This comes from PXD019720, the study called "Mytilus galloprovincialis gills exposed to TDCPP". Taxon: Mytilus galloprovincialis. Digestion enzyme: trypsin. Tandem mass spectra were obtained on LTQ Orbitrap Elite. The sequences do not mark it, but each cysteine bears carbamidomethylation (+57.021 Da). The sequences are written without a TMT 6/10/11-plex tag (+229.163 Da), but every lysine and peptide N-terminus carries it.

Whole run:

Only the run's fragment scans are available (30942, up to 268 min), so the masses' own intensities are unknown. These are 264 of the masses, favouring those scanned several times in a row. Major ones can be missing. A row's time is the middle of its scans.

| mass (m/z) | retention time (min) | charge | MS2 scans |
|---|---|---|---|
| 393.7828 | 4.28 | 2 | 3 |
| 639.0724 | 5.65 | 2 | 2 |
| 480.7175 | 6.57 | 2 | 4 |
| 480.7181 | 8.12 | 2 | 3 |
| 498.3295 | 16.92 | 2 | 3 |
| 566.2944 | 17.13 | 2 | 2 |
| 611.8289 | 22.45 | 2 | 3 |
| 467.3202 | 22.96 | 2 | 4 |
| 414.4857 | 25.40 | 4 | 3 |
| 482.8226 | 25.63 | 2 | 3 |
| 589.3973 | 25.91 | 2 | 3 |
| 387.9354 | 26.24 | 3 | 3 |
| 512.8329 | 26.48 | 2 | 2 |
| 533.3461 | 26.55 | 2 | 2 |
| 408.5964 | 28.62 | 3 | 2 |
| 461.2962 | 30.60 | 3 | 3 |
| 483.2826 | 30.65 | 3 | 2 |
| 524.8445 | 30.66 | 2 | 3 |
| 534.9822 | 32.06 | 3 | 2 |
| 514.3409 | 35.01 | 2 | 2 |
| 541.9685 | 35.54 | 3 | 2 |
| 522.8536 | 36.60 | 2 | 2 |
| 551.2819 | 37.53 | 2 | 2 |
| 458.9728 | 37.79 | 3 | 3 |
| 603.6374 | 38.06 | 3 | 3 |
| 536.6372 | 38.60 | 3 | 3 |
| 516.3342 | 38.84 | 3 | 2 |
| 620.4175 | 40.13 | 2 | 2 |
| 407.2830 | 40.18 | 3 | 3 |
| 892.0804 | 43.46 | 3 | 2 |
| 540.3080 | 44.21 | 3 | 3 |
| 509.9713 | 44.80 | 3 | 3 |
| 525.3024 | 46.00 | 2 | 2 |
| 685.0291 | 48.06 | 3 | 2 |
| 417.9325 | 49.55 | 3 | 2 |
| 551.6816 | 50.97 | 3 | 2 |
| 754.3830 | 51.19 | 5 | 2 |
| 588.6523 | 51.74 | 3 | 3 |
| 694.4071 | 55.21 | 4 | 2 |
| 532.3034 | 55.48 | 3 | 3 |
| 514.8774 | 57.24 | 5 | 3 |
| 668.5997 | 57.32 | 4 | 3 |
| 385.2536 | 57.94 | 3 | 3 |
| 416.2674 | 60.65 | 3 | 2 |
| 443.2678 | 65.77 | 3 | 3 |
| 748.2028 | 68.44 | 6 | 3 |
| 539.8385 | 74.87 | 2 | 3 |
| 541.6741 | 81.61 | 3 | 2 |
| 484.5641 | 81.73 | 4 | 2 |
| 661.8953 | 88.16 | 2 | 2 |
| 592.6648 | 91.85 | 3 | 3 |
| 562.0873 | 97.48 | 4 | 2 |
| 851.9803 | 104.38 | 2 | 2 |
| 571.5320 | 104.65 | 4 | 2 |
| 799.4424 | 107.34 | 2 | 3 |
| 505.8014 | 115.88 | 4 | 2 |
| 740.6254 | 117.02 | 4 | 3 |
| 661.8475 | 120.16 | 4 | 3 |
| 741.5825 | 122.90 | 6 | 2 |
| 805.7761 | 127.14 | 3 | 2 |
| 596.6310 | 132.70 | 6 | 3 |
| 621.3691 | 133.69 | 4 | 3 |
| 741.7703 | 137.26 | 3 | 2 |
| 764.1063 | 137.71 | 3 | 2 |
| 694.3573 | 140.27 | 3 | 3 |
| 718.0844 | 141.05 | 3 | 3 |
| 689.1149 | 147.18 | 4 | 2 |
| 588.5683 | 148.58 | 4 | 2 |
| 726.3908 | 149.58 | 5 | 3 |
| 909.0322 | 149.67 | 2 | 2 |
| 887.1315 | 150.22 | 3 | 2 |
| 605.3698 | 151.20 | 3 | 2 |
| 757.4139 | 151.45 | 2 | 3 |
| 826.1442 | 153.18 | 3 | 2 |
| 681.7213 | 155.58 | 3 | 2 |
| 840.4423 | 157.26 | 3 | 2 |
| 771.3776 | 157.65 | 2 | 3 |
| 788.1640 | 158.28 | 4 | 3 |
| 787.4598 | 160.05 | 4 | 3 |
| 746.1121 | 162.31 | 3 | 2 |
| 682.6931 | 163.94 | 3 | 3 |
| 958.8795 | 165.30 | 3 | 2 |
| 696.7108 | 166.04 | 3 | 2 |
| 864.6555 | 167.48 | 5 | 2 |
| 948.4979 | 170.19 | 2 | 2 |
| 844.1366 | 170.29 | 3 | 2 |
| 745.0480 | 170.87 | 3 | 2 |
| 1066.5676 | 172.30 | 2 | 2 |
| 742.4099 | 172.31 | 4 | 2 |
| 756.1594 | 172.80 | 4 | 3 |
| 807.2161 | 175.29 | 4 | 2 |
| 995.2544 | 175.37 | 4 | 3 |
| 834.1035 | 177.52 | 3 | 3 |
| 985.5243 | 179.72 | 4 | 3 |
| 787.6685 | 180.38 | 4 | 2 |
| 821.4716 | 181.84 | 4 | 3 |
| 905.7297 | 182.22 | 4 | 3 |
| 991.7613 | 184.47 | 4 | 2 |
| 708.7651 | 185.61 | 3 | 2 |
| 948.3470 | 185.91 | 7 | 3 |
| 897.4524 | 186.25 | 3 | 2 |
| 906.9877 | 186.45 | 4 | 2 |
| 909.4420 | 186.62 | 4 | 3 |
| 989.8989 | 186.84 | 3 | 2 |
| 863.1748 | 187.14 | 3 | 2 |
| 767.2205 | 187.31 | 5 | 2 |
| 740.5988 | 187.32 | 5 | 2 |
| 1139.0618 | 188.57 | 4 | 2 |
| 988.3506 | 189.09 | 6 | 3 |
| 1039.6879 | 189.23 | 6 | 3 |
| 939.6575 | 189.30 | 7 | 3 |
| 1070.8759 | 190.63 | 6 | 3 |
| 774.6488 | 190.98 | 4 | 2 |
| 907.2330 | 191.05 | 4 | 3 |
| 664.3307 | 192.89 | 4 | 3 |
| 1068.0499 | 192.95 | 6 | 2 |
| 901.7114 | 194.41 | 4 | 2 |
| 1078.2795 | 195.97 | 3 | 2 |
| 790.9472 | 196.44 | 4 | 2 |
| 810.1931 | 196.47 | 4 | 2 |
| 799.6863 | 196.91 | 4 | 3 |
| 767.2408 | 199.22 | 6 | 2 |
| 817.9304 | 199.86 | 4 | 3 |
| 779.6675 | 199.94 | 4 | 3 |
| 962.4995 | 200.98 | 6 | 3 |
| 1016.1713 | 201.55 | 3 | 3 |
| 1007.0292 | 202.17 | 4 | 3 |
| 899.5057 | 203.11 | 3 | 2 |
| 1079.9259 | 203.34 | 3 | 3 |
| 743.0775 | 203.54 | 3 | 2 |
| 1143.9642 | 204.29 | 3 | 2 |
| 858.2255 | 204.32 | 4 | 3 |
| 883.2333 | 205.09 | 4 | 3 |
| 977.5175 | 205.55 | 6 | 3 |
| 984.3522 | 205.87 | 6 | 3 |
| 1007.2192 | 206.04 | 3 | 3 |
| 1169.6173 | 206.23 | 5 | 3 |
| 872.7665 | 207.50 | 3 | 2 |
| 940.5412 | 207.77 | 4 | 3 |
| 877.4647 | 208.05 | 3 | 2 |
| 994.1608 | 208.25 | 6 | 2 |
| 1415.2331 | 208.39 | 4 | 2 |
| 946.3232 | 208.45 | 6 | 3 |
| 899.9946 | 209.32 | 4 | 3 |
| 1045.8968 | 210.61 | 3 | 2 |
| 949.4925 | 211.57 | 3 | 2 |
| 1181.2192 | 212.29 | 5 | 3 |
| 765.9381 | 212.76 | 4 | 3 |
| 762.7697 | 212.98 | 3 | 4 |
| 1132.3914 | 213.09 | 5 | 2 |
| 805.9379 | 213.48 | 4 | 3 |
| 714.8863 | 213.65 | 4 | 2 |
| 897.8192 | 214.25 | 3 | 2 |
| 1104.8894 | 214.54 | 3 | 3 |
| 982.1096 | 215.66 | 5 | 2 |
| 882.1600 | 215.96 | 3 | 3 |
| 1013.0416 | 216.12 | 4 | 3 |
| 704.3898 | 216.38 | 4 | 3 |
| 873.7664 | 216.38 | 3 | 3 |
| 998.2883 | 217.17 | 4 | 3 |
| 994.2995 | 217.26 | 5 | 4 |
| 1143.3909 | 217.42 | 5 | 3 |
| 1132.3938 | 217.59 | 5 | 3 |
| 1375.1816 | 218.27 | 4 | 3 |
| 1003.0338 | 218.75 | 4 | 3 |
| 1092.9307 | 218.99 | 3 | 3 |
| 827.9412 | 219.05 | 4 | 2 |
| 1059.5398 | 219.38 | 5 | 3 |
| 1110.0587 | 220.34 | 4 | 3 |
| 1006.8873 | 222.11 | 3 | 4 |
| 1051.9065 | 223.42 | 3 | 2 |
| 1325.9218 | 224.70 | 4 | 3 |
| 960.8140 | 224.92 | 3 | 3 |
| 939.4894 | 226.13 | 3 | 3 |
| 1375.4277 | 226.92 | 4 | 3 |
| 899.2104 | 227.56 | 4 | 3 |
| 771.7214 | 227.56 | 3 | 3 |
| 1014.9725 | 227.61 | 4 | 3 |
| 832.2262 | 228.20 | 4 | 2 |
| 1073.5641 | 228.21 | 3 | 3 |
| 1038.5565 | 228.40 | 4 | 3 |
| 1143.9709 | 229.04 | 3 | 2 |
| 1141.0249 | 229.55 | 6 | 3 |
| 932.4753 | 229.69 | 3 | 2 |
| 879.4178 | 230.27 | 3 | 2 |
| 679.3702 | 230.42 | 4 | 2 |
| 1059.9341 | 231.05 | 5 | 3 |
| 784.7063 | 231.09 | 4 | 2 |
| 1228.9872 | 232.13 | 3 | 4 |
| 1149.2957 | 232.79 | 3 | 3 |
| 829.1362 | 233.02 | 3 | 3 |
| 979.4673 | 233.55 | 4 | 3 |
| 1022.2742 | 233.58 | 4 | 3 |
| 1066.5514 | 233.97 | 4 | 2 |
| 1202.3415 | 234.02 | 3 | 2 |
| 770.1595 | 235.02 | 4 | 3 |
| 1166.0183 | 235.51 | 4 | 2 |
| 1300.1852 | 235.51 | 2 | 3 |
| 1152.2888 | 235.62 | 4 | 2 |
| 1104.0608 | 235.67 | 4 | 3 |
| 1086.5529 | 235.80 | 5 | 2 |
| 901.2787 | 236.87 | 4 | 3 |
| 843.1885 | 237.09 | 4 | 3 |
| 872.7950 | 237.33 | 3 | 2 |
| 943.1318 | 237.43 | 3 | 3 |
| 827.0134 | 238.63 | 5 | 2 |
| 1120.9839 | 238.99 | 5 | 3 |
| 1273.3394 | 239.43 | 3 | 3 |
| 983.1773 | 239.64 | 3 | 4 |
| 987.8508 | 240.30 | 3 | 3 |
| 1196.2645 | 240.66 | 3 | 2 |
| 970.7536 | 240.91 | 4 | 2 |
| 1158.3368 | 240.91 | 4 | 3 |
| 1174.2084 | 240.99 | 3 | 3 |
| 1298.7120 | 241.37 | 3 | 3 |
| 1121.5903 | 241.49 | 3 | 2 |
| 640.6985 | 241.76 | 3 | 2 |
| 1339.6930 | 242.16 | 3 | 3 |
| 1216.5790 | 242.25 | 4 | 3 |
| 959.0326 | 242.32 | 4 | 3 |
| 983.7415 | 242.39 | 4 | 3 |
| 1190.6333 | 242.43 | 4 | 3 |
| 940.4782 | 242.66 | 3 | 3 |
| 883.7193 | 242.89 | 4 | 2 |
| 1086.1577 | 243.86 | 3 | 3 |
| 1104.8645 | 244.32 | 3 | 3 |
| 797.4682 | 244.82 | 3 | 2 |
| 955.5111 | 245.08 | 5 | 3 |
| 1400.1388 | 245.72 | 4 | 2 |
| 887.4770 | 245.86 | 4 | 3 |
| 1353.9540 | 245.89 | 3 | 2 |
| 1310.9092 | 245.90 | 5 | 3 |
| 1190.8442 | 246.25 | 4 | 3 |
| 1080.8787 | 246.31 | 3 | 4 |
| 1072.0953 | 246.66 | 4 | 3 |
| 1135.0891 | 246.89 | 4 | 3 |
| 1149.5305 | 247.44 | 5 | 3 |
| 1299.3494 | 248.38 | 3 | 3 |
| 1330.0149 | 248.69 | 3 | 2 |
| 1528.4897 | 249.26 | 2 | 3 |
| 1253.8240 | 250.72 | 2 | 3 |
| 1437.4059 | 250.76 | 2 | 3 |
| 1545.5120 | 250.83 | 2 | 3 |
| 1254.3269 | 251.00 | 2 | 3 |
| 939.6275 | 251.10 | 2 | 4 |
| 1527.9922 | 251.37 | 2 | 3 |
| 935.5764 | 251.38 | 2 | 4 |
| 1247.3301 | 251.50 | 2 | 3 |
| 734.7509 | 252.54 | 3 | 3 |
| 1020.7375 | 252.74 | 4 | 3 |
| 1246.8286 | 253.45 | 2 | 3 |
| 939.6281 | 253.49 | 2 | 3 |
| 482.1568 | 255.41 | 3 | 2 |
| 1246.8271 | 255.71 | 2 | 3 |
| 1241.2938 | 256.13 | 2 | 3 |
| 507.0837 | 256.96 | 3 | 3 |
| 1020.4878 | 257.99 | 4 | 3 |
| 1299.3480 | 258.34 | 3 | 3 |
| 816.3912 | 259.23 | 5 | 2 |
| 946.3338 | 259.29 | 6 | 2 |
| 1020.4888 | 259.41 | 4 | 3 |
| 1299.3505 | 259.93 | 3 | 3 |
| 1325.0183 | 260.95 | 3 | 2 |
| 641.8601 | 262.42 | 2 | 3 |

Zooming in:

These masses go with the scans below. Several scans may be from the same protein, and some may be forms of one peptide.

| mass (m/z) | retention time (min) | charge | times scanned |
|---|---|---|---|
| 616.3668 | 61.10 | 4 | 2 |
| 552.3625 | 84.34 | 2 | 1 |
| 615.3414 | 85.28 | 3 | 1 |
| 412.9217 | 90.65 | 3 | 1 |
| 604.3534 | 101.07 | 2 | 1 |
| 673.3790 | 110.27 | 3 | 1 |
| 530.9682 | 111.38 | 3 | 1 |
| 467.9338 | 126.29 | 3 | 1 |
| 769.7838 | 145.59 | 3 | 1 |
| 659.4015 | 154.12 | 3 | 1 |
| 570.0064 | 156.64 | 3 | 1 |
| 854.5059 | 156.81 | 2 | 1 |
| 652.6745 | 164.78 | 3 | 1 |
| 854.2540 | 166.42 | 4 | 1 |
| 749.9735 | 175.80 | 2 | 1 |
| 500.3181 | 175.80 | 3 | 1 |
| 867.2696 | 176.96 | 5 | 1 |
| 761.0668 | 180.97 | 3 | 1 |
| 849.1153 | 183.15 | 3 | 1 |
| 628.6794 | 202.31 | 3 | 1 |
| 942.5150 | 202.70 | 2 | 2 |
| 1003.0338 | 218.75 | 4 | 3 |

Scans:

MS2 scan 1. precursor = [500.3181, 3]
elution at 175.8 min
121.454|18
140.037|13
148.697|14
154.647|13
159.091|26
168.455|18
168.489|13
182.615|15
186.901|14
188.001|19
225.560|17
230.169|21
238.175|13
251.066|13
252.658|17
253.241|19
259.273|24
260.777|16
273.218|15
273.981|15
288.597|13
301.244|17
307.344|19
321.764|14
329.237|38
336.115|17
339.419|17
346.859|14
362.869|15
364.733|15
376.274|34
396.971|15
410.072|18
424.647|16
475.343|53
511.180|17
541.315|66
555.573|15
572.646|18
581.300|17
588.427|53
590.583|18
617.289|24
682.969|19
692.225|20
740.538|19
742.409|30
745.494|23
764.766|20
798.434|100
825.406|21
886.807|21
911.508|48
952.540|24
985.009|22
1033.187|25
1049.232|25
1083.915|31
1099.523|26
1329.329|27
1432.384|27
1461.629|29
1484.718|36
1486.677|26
Assigned peaks: 159.091 = imm W, 230.169 = cleaved tag, 238.175 = y2 2+, 301.244 = a1, 329.237 = b1, 376.274 = y1, 475.343 = y2, 541.315 = b3, 588.427 = y3, 798.434 = b5, 911.508 = b6
Best match: VPDWAIIVK
Confidence in the match: 99%

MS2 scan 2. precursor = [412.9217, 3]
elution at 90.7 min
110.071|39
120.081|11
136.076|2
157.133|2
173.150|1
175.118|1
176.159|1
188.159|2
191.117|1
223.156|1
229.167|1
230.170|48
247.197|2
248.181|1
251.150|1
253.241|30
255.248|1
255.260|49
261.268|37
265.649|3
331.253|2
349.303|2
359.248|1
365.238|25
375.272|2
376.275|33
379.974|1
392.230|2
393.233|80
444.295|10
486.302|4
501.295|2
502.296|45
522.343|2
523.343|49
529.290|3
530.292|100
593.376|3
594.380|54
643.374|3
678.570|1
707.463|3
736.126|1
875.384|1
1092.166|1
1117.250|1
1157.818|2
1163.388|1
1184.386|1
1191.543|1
Assigned peaks: none made
Best match: unidentified

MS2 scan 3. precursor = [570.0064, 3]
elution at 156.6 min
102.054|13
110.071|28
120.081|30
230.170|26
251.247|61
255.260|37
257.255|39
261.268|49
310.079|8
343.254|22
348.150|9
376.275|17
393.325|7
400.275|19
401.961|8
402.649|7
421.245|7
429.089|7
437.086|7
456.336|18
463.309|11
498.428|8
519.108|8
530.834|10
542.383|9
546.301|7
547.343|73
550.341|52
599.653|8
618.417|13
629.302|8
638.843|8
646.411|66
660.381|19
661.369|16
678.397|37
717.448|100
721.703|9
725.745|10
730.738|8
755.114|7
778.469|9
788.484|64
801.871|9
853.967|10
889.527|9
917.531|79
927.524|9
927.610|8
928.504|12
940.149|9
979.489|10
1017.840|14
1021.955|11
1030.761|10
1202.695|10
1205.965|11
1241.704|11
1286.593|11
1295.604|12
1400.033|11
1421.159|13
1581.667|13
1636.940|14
Assigned peaks: 102.054 = imm E, 120.081 = imm F, 230.170 = cleaved tag, 343.254 = b1, 376.275 = y1, 400.275 = b2, 463.309 = y2, 547.343 = b3, 550.341 = y3, 618.417 = a4, 646.411 = b4, 660.381 = y4-H2O, 661.369 = y4-NH3, 678.397 = y4, 717.448 = b5, 788.484 = b6, 889.527 = a7, 917.531 = b7
Best match: LGFVAAEIQSSK
Confidence in the match: 99%

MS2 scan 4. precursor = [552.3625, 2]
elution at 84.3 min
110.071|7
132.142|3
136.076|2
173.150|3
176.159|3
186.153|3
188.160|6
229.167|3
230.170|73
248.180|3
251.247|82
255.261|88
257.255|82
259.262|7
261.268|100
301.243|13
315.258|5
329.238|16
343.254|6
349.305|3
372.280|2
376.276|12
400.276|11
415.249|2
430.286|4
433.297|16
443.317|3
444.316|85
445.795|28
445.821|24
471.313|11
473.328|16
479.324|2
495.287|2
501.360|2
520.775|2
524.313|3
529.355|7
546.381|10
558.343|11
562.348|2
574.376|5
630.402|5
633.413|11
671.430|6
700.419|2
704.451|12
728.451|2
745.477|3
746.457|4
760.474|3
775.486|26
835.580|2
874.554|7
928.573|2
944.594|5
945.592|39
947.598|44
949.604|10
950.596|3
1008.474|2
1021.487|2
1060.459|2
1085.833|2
Assigned peaks: 230.170 = cleaved tag, 301.243 = a1, 329.238 = b1, 372.280 = a2, 376.276 = y1, 400.276 = b2, 433.297 = y2, 443.317 = a3, 471.313 = b3, 529.355 = y3-NH3, 546.381 = y3, 558.343 = b4, 633.413 = y4, 671.430 = b5, 704.451 = y5, 728.451 = b6, 775.486 = y6
Best match: VAASLGK
Confidence in the match: 99%

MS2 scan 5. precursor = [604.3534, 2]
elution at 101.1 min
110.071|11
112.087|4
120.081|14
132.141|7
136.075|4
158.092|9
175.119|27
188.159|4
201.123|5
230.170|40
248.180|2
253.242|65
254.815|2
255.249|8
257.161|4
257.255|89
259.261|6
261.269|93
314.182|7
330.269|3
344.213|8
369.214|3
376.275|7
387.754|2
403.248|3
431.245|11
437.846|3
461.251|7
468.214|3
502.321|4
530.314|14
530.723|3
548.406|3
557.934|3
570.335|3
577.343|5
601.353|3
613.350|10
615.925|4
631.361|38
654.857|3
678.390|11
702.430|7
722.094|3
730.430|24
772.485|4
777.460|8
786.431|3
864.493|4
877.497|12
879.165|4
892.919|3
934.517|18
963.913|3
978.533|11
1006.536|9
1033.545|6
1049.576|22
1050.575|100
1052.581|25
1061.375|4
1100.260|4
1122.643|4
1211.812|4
Assigned peaks: 112.087 = imm R-NH3, 120.081 = imm F, 158.092 = y1-NH3, 175.119 = y1, 230.170 = cleaved tag, 257.161 = y2-NH3, 314.182 = y3-NH3, 344.213 = b1, 403.248 = a2, 431.245 = b2, 461.251 = y4-NH3, 502.321 = a3, 530.314 = b3, 577.343 = y5, 613.350 = b4-H2O, 631.361 = b4, 678.390 = y6, 702.430 = a5, 730.430 = b5, 777.460 = y7, 864.493 = y8, 877.497 = b6, 934.517 = b7
Best match: NSVTVFGVR
Confidence in the match: 99%

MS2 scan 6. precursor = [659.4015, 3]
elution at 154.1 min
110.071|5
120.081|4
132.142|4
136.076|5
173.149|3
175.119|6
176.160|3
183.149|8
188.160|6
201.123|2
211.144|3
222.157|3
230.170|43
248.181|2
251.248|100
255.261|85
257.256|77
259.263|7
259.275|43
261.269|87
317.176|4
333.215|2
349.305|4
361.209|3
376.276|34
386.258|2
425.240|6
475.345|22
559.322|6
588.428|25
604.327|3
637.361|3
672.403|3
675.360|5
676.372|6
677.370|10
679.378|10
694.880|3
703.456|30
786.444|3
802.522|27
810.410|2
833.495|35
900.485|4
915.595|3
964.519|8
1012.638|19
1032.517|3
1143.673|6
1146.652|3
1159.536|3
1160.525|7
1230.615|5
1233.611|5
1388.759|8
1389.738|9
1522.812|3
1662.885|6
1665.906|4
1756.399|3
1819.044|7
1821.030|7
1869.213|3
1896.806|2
Assigned peaks: 230.170 = cleaved tag, 333.215 = a1, 361.209 = b1, 376.276 = y1, 425.240 = PIVD internal, 475.345 = y2, 588.428 = y3, 694.880 = b8 2+, 703.456 = y4, 802.522 = y5, 833.495 = b3, 915.595 = y6, 1388.759 = b8
Best match: MKDMPIVDLVK
Confidence in the match: 99%

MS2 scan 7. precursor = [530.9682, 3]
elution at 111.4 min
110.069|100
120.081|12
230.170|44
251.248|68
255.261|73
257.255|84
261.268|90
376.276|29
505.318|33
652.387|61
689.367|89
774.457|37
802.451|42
Assigned peaks: 110.069 = imm H, 120.081 = imm F, 230.170 = cleaved tag, 376.276 = y1, 505.318 = y2, 652.387 = y3, 689.367 = b5, 774.457 = a6, 802.451 = b6
Best match: DLSSGLHFEK
Confidence in the match: 99%

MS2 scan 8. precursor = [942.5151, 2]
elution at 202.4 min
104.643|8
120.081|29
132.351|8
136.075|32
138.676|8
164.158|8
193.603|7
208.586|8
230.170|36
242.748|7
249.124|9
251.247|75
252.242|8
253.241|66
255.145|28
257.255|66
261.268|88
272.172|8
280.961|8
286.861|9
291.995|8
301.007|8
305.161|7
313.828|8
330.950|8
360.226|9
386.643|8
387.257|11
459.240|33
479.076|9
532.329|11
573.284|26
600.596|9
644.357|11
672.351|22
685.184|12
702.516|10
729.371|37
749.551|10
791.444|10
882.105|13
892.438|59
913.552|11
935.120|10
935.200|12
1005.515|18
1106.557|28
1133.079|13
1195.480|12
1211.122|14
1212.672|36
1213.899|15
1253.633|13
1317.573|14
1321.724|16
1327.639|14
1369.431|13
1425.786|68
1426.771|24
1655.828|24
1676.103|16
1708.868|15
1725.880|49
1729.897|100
Assigned peaks: 120.081 = imm F, 136.075 = imm Y, 230.170 = cleaved tag, 255.145 = y2-NH3, 272.172 = y2, 360.226 = FVL internal, 459.240 = b3, 532.329 = y4, 573.284 = b4, 644.357 = a5, 672.351 = b5, 729.371 = b6, 892.438 = b7, 1005.515 = b8, 1106.557 = b9, 1212.672 = y10, 1253.633 = b10, 1425.786 = y12
Best match: GGDNVGYITFVLFPR
Confidence in the match: 99%

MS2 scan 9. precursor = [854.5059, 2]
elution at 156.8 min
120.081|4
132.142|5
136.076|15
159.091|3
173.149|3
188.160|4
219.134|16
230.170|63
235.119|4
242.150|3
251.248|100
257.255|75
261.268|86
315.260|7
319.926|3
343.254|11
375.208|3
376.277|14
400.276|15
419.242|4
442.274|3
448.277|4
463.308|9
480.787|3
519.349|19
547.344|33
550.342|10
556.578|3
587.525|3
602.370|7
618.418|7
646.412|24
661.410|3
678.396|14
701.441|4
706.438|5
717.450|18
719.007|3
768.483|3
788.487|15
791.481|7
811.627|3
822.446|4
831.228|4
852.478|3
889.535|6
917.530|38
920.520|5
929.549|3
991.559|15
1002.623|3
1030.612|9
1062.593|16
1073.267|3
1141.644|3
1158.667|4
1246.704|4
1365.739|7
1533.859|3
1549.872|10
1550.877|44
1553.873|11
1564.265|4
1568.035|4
The same neutral mass as scan 3, in a different charge state and at about the same time. Shared peaks include scan 3's b4, b5, b6, b7, y1, y2, y3 and y4.
Assigned peaks: 120.081 = imm F, 230.170 = cleaved tag, 242.150 = VAA internal, 315.260 = a1, 343.254 = b1, 376.277 = y1, 400.276 = b2, 463.308 = y2, 519.349 = a3, 547.344 = b3, 550.342 = y3, 618.418 = a4, 646.412 = b4, 678.396 = y4, 717.450 = b5, 788.487 = b6, 791.481 = y5, 889.535 = a7, 917.530 = b7, 920.520 = y6, 991.559 = y7, 1002.623 = a8, 1030.612 = b8, 1062.593 = y8, 1141.644 = b9-NH3, 1158.667 = b9
Best match: LGFVAAEIQSSK
Confidence in the match: 99%

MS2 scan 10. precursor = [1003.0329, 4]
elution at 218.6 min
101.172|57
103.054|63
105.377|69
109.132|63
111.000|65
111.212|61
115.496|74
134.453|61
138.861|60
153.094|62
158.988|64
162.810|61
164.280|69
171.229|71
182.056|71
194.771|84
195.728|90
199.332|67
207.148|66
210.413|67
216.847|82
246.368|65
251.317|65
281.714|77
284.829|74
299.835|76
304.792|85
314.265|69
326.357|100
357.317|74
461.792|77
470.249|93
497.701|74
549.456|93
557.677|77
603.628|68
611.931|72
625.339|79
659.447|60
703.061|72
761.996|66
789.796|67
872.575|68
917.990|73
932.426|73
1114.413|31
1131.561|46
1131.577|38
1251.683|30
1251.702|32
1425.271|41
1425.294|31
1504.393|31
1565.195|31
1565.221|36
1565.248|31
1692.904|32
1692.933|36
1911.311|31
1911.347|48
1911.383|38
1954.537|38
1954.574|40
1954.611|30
Assigned peaks: none made
Best match: no confident match

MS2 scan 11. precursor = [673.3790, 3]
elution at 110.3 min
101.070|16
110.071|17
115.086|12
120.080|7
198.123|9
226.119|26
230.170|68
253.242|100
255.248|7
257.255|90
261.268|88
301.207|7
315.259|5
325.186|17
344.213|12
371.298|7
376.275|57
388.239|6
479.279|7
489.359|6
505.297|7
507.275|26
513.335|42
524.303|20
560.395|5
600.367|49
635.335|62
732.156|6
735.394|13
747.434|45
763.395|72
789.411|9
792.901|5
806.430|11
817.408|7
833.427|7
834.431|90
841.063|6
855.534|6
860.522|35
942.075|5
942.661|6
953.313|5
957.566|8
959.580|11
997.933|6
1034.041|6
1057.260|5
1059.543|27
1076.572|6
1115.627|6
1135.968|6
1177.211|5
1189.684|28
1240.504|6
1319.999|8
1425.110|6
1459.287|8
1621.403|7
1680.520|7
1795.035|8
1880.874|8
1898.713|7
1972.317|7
Assigned peaks: 101.070 = imm Q, 110.071 = imm H, 120.080 = imm F, 198.123 = PQ-CO internal, 226.119 = PQ internal, 230.170 = cleaved tag, 325.186 = PQV internal, 344.213 = b1, 376.275 = y1, 479.279 = a2, 507.275 = b2, 513.335 = y2, 600.367 = y3, 635.335 = b3, 735.394 = a4, 747.434 = y4, 763.395 = b4, 806.430 = a5, 817.408 = b5-NH3, 834.431 = b5, 860.522 = y5, 959.580 = y6, 1059.543 = b7
Best match: NYQQAPQVLFSHK
Confidence in the match: 99%

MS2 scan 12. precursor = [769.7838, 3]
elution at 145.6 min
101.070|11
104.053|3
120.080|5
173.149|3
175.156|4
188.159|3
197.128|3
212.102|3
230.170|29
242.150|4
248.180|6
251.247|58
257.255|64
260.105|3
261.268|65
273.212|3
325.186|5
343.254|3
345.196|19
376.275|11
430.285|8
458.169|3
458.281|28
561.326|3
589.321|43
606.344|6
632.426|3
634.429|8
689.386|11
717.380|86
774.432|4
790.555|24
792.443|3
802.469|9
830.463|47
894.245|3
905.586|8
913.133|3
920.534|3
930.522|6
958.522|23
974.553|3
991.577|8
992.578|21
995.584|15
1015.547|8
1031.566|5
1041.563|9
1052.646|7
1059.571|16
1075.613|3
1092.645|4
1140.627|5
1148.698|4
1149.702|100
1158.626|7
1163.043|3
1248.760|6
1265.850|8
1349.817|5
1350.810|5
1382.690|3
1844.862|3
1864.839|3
Assigned peaks: 101.070 = imm Q, 104.053 = imm M, 120.080 = imm F, 197.128 = VP internal, 230.170 = cleaved tag, 242.150 = QL internal, 260.105 = MQ internal, 345.196 = b1, 376.275 = y1, 430.285 = a2, 458.281 = b2, 561.326 = a3, 589.321 = b3, 689.386 = a4, 717.380 = b4, 774.432 = PFDGK internal, 790.555 = y3, 802.469 = a5, 830.463 = b5, 905.586 = y4, 930.522 = a6, 958.522 = b6, 1041.563 = b7-H2O, 1052.646 = y5, 1059.571 = b7, 1140.627 = b8-H2O, 1149.702 = y6, 1248.760 = y7, 1349.817 = y8, 1350.810 = y8 13C
Best match: DLMQLQTVPFDGKK
Confidence in the match: 99%

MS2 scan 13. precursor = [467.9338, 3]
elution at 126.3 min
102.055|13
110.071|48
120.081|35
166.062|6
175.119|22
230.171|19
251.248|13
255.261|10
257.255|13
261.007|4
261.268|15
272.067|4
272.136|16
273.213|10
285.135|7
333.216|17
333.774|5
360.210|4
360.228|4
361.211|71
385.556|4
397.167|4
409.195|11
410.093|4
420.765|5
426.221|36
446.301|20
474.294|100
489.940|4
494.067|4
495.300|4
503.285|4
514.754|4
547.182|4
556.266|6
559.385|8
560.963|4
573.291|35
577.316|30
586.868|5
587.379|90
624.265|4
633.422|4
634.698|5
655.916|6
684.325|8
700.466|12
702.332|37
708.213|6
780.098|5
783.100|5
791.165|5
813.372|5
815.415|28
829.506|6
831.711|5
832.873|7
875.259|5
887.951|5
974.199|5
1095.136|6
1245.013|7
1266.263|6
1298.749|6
Assigned peaks: 102.055 = imm E, 110.071 = imm H, 120.081 = imm F, 175.119 = y1, 230.171 = cleaved tag, 272.136 = y2-NH3, 285.135 = FH internal, 333.216 = a1, 361.211 = b1, 409.195 = y3-NH3, 426.221 = y3, 446.301 = a2, 474.294 = b2, 503.285 = LLEF internal, 556.266 = y4-NH3, 559.385 = a3, 573.291 = y4, 587.379 = b3, 684.325 = y5-H2O, 700.466 = b4, 702.332 = y5, 815.415 = y6, 829.506 = b5
Best match: MILLEFHNR
Confidence in the match: 99%

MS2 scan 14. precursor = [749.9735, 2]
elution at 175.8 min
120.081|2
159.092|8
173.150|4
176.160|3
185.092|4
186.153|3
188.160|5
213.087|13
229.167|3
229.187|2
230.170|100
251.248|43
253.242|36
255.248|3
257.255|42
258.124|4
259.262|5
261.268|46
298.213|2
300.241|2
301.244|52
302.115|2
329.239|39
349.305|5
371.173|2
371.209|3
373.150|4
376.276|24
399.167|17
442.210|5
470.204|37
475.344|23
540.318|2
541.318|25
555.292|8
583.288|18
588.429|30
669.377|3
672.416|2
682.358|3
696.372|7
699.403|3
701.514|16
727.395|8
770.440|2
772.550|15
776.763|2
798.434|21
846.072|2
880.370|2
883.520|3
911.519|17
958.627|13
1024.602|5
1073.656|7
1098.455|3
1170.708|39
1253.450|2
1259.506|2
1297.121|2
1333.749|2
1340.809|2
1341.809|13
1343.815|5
Same neutral mass as scan 1, at another charge and at about the same time. Shared peaks include that scan's b1, b3, b5, b6, y1, y2 and y3.
Assigned peaks: 159.092 = imm W, 185.092 = PD-CO internal, 213.087 = PD internal, 230.170 = cleaved tag, 258.124 = WA internal, 298.213 = AII internal, 301.244 = a1, 302.115 = DW internal, 329.239 = b1, 371.209 = WAI internal, 373.150 = DWA internal, 376.276 = y1, 399.167 = PDW internal, 470.204 = PDWA internal, 475.344 = y2, 541.318 = b3, 583.288 = PDWAI internal, 588.429 = y3, 696.372 = PDWAII internal, 699.403 = a4, 701.514 = y4, 727.395 = b4, 770.440 = a5, 772.550 = y5, 798.434 = b5, 883.520 = a6, 911.519 = b6, 958.627 = y6, 1024.602 = b7, 1073.656 = y7, 1170.708 = y8
Best match: VPDWAIIVK
Confidence in the match: 99%

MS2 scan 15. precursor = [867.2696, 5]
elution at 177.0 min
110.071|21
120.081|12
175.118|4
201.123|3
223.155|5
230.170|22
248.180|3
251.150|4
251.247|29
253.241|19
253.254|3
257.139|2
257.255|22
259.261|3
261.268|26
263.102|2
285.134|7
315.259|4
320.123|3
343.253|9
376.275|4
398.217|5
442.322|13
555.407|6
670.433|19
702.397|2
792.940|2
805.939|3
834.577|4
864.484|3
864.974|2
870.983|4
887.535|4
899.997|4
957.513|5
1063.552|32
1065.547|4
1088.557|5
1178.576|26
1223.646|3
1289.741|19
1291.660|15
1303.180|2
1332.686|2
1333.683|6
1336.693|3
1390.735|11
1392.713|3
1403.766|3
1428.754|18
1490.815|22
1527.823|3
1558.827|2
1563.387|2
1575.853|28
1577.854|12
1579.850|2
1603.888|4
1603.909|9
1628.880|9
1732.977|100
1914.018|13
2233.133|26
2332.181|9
Assigned peaks: 110.071 = imm H, 120.081 = imm F, 230.170 = cleaved tag, 320.123 = FDG internal, 376.275 = y1, 398.217 = b2-H2O, 702.397 = y8 2+, 805.939 = b11-H2O 2+, 834.577 = y3, 864.484 = b12 2+, 870.983 = y11 2+, 887.535 = b4, 899.997 = b13 2+, 957.513 = b14 2+, 1088.557 = b16 2+, 1289.741 = y7, 1303.180 = y19 2+, 1403.766 = y8, 1428.754 = b9, 1490.815 = y9, 1527.823 = b10, 1603.909 = y10, 1628.880 = b11, 1914.018 = b14, 2233.133 = b17, 2332.181 = b18
Best match: EGNKPESIDVTVADFDGVLFHISNPENDKTK
Confidence in the match: 99%

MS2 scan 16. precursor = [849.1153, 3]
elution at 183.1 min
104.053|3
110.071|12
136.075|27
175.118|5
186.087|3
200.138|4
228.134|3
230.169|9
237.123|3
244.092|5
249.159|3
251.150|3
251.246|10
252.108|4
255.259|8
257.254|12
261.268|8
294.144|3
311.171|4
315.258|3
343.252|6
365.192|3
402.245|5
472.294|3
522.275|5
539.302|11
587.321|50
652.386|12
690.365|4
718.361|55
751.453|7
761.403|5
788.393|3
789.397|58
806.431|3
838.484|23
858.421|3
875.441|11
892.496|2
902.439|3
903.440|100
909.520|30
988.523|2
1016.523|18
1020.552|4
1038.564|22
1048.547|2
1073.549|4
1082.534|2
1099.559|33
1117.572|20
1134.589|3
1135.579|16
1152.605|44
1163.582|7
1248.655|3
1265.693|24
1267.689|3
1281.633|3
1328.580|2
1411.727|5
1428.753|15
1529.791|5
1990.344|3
Assigned peaks: 104.053 = imm M, 110.071 = imm H, 136.075 = imm Y, 175.118 = y1, 186.087 = AN internal, 200.138 = NL-CO internal, 228.134 = NL internal, 230.169 = cleaved tag, 244.092 = NE internal, 251.150 = LH internal, 252.108 = HN internal, 315.258 = a1, 343.252 = b1, 365.192 = LHN internal, 402.245 = y3, 472.294 = b2, 522.275 = y4-NH3, 539.302 = y4, 587.321 = b3, 652.386 = y5, 690.365 = a4, 718.361 = b4, 751.453 = y6, 761.403 = a5, 789.397 = b5, 838.484 = y7, 875.441 = a6, 892.496 = y8-NH3, 903.440 = b6, 909.520 = y8, 988.523 = a7, 1016.523 = b7, 1020.552 = y9-H2O, 1038.564 = y9, 1099.559 = b8-H2O, 1117.572 = b8, 1134.589 = y10-H2O, 1135.579 = y10-NH3, 1152.605 = y10, 1248.655 = y11-NH3, 1265.693 = y11, 1411.727 = y12-NH3, 1428.753 = y12, 1529.791 = y13
Best match: IEDMANLTYLNEASVLHNLR
Confidence in the match: 99%

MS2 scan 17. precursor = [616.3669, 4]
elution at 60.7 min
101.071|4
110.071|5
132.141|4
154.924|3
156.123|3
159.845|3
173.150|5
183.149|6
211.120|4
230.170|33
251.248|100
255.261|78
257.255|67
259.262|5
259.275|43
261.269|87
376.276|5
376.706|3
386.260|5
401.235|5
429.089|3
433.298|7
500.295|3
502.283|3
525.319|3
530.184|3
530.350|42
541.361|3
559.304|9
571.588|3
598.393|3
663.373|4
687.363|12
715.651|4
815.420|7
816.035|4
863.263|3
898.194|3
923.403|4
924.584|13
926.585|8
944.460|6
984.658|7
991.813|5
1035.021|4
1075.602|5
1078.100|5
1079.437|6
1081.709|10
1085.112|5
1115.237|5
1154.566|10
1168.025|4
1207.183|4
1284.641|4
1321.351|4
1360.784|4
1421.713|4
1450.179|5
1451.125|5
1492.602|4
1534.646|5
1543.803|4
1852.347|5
Assigned peaks: 101.071 = imm Q, 230.170 = cleaved tag, 376.276 = y1, 401.235 = b2, 433.298 = y2, 502.283 = b3, 530.350 = y3, 541.361 = y6 2+, 559.304 = b4, 687.363 = b5, 815.420 = b6, 944.460 = b7, 984.658 = y5, 1081.709 = y6, 1154.566 = b9-NH3
Best match: GNTGQQEARPIPPKPGK
Confidence in the match: 99%

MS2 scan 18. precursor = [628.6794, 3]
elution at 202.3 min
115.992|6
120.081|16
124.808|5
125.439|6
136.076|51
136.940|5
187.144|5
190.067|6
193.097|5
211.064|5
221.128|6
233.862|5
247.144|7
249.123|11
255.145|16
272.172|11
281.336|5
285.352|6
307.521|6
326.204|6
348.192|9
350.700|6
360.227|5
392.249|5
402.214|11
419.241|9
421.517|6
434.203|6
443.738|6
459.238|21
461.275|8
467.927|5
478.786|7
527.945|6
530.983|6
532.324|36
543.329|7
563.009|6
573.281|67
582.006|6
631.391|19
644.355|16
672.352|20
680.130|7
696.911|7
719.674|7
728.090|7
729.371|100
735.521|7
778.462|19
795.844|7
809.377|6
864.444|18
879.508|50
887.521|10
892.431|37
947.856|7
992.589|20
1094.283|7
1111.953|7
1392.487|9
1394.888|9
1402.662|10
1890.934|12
The same neutral mass as scan 8, at another charge and at about the same time. Shared peaks include scan 8's b3, b4, b5, b6, b7, y2 and y4.
Assigned peaks: 120.081 = imm F, 136.076 = imm Y, 221.128 = TF-CO internal, 247.144 = FV internal, 249.123 = TF internal, 255.145 = y2-NH3, 272.172 = y2, 326.204 = b2-H2O, 348.192 = TFV internal, 360.227 = FVL internal, 402.214 = y3-NH3, 419.241 = y3, 434.203 = NVGY internal, 459.238 = b3, 461.275 = ITFV internal, 532.324 = y4, 573.281 = b4, 631.391 = y5, 644.355 = a5, 672.352 = b5, 729.371 = b6, 778.462 = y6, 864.444 = a7, 879.508 = y7, 892.431 = b7, 992.589 = y8
Best match: GGDNVGYITFVLFPR
Confidence in the match: 99%

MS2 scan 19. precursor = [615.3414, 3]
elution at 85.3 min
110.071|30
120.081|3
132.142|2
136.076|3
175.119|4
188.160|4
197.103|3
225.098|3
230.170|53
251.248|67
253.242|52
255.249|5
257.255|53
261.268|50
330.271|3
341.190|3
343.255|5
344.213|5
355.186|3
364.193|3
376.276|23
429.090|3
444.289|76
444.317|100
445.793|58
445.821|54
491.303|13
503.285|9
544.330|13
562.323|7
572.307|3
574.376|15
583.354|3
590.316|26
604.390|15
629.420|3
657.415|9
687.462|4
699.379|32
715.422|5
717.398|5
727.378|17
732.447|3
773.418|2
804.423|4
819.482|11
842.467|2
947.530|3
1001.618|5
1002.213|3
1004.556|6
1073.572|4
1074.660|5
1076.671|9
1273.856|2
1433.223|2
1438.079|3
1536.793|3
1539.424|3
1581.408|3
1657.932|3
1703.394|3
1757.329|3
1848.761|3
Assigned peaks: 110.071 = imm H, 230.170 = cleaved tag, 343.255 = b1, 355.186 = b4-H2O 2+, 364.193 = b4 2+, 376.276 = y1, 491.303 = y2, 503.285 = b2, 562.323 = a3, 572.307 = b3-H2O, 590.316 = b3, 604.390 = y3, 699.379 = a4, 715.422 = y4-NH3, 727.378 = b4, 732.447 = y4, 819.482 = y5, 947.530 = y6, 1004.556 = y7
Best match: LCSHLGQSQLDK
Confidence in the match: 99%

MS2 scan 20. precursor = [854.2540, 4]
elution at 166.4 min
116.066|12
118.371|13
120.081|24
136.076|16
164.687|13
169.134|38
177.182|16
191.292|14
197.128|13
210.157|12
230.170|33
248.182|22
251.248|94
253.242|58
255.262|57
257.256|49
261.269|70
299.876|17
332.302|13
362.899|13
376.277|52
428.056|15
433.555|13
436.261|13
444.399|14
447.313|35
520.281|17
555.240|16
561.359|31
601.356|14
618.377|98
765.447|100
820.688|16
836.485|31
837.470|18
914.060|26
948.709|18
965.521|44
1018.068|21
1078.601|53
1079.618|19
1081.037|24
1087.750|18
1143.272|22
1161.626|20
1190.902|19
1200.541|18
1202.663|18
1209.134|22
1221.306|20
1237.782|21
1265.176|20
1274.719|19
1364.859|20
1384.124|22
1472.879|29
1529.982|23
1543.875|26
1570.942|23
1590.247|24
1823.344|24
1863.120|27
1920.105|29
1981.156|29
Assigned peaks: 120.081 = imm F, 230.170 = cleaved tag, 376.277 = y1, 447.313 = y2, 561.359 = y3, 601.356 = y4-NH3, 618.377 = y4, 765.447 = y5, 836.485 = y6, 914.060 = b10 2+, 965.521 = y7, 1078.601 = y8, 1274.719 = y10, 1472.879 = b7
Best match: KKGNLEDQIIQANPVLEAFGNAK
Confidence in the match: 99%

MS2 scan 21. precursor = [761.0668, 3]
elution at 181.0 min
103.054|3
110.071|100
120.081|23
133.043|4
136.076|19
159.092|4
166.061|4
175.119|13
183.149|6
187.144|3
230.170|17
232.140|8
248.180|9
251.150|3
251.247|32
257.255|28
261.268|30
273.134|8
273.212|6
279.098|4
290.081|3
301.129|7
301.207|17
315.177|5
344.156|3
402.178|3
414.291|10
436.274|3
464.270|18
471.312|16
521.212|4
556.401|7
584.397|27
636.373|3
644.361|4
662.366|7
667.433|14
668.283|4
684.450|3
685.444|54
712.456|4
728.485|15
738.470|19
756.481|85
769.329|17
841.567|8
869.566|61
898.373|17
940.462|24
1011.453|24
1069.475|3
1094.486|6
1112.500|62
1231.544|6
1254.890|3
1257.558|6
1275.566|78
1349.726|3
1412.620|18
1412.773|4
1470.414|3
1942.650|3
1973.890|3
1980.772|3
Assigned peaks: 110.071 = imm H, 120.081 = imm F, 133.043 = imm C(cam), 136.076 = imm Y, 175.119 = y1, 230.170 = cleaved tag, 232.140 = y2, 251.150 = LH internal, 273.134 = HY-CO internal, 273.212 = a1, 290.081 = CE internal, 301.129 = HY internal, 301.207 = b1, 344.156 = y3-NH3, 402.178 = HYT internal, 414.291 = b2, 471.312 = b3, 521.212 = y4, 556.401 = a4, 584.397 = b4, 667.433 = b5-H2O, 668.283 = y5, 685.444 = b5, 728.485 = a6, 738.470 = b6-H2O, 756.481 = b6, 769.329 = y6, 841.567 = a7, 869.566 = b7, 898.373 = y7, 1011.453 = y8, 1094.486 = y9-H2O, 1112.500 = y9, 1257.558 = y10-H2O, 1275.566 = y10, 1412.620 = y11
Best match: AIGLTALHYTLETFCEGR
Confidence in the match: 99%

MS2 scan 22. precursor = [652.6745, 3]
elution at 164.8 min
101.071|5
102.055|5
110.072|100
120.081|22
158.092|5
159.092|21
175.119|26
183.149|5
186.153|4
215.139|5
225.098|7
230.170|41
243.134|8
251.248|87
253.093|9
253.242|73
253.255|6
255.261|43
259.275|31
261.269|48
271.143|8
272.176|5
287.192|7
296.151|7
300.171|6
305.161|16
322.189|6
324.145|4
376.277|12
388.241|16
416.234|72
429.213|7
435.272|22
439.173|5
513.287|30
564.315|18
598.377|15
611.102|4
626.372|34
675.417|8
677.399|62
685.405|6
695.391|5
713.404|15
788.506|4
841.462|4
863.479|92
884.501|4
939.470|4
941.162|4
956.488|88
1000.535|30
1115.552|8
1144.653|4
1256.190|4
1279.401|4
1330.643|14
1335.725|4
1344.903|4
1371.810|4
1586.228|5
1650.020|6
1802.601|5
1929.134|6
Assigned peaks: 101.071 = imm Q, 102.055 = imm E, 110.072 = imm H, 120.081 = imm F, 158.092 = y1-NH3, 159.092 = imm W, 175.119 = y1, 215.139 = LE-CO internal, 225.098 = DH-CO internal, 230.170 = cleaved tag, 243.134 = LE internal, 253.093 = DH internal, 272.176 = WL-CO internal, 287.192 = b1, 296.151 = HW-CO internal, 300.171 = WL internal, 305.161 = y2-NH3, 322.189 = y2, 324.145 = HW internal, 388.241 = a2, 416.234 = b2, 429.213 = WLE internal, 435.272 = y3, 439.173 = DHW internal, 513.287 = b3, 564.315 = y4, 598.377 = a4, 626.372 = b4, 677.399 = y5, 685.405 = a5, 695.391 = b5-H2O, 713.404 = b5, 841.462 = b6, 863.479 = y6, 939.470 = b7-NH3, 956.488 = b7, 1000.535 = y7, 1330.643 = y10
Best match: GEPLSQDHWLELFR
Confidence in the match: 99%

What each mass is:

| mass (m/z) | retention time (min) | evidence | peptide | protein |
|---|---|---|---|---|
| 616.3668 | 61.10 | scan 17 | GNTGQQEARPIPPKPGK | GH29D-like beta-sandwich domain-containing protein (A0A8B6BV77) |
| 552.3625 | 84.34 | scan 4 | VAASLGK | Myosin heavy chain 6/7 (A0A8B6GIB3) |
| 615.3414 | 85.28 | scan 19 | LCSHLGQSQLDK | GH29D-like beta-sandwich domain-containing protein (A0A8B6BV77) |
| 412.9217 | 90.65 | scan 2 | unknown | - |
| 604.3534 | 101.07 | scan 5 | NSVTVFGVR | Alpha-galactosidase (A0A8B6FIB0) |
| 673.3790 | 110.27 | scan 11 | NYQQAPQVLFSHK | Arp2/3 complex 34 kDa subunit (A0A8B6CTE1) |
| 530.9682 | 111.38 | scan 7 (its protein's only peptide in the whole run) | DLSSGLHFEK | Signal recognition particle subunit SRP72 (A0A8B6EM39) (rests on one peptide) |
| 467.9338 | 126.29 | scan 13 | MILLEFHNR | Arp2/3 complex 34 kDa subunit (A0A8B6CTE1) |
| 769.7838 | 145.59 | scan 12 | DLMQLQTVPFDGKK | Myosin heavy chain 6/7 (A0A8B6GIB3) |
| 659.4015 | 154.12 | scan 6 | MKDMPIVDLVK | Proteasome subunit alpha type (A0A8B6CYK1) |
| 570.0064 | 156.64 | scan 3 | LGFVAAEIQSSK | Myosin heavy chain 6/7 (A0A8B6GIB3) |
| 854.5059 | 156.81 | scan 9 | LGFVAAEIQSSK | Myosin heavy chain 6/7 (A0A8B6GIB3) |
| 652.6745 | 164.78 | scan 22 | GEPLSQDHWLELFR | Cytoplasmic dynein 2 heavy chain 1 (A0A8B6GUP3) |
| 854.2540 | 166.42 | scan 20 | KKGNLEDQIIQANPVLEAFGNAK | Myosin heavy chain 6/7 (A0A8B6GIB3) |
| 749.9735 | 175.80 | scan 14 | VPDWAIIVK | Small ribosomal subunit protein eS19 (A0A8B6HL62) |
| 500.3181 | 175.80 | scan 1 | VPDWAIIVK | Small ribosomal subunit protein eS19 (A0A8B6HL62) |
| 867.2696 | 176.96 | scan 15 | EGNKPESIDVTVADFDGVLFHISNPENDKTK | Arp2/3 complex 34 kDa subunit (A0A8B6CTE1) |
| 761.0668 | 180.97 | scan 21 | AIGLTALHYTLETFCEGR | Uncharacterized protein (A0A3L5TT80) |
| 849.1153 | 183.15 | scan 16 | IEDMANLTYLNEASVLHNLR | Myosin heavy chain 6/7 (A0A8B6GIB3) |
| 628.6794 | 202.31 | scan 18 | GGDNVGYITFVLFPR | Arp2/3 complex 34 kDa subunit (A0A8B6CTE1) |
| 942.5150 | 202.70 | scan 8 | GGDNVGYITFVLFPR | Arp2/3 complex 34 kDa subunit (A0A8B6CTE1) |
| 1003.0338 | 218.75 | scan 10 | unknown | - |

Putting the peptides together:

- Scans 3, 4, 9, 12, 16 and 20: 5 peptides of Myosin heavy chain 6/7 (MGAL_10B051510, A0A8B6GIB3). These scans cover residues 20-33, 42-53, 86-105, 197-203 and 217-239 of its 1743 residues.
- Scans 8, 11, 13, 15 and 18: 4 peptides of Arp2/3 complex 34 kDa subunit (MGAL_10B049048, A0A8B6CTE1). These scans cover residues 1-9, 24-54, 191-203 and 216-230 of its 299 residues.
- Scans 17 and 19: 2 peptides of GH29D-like beta-sandwich domain-containing protein (MGAL_10B052895, A0A8B6BV77). These scans cover residues 248-264 and 636-647 of its 655 residues.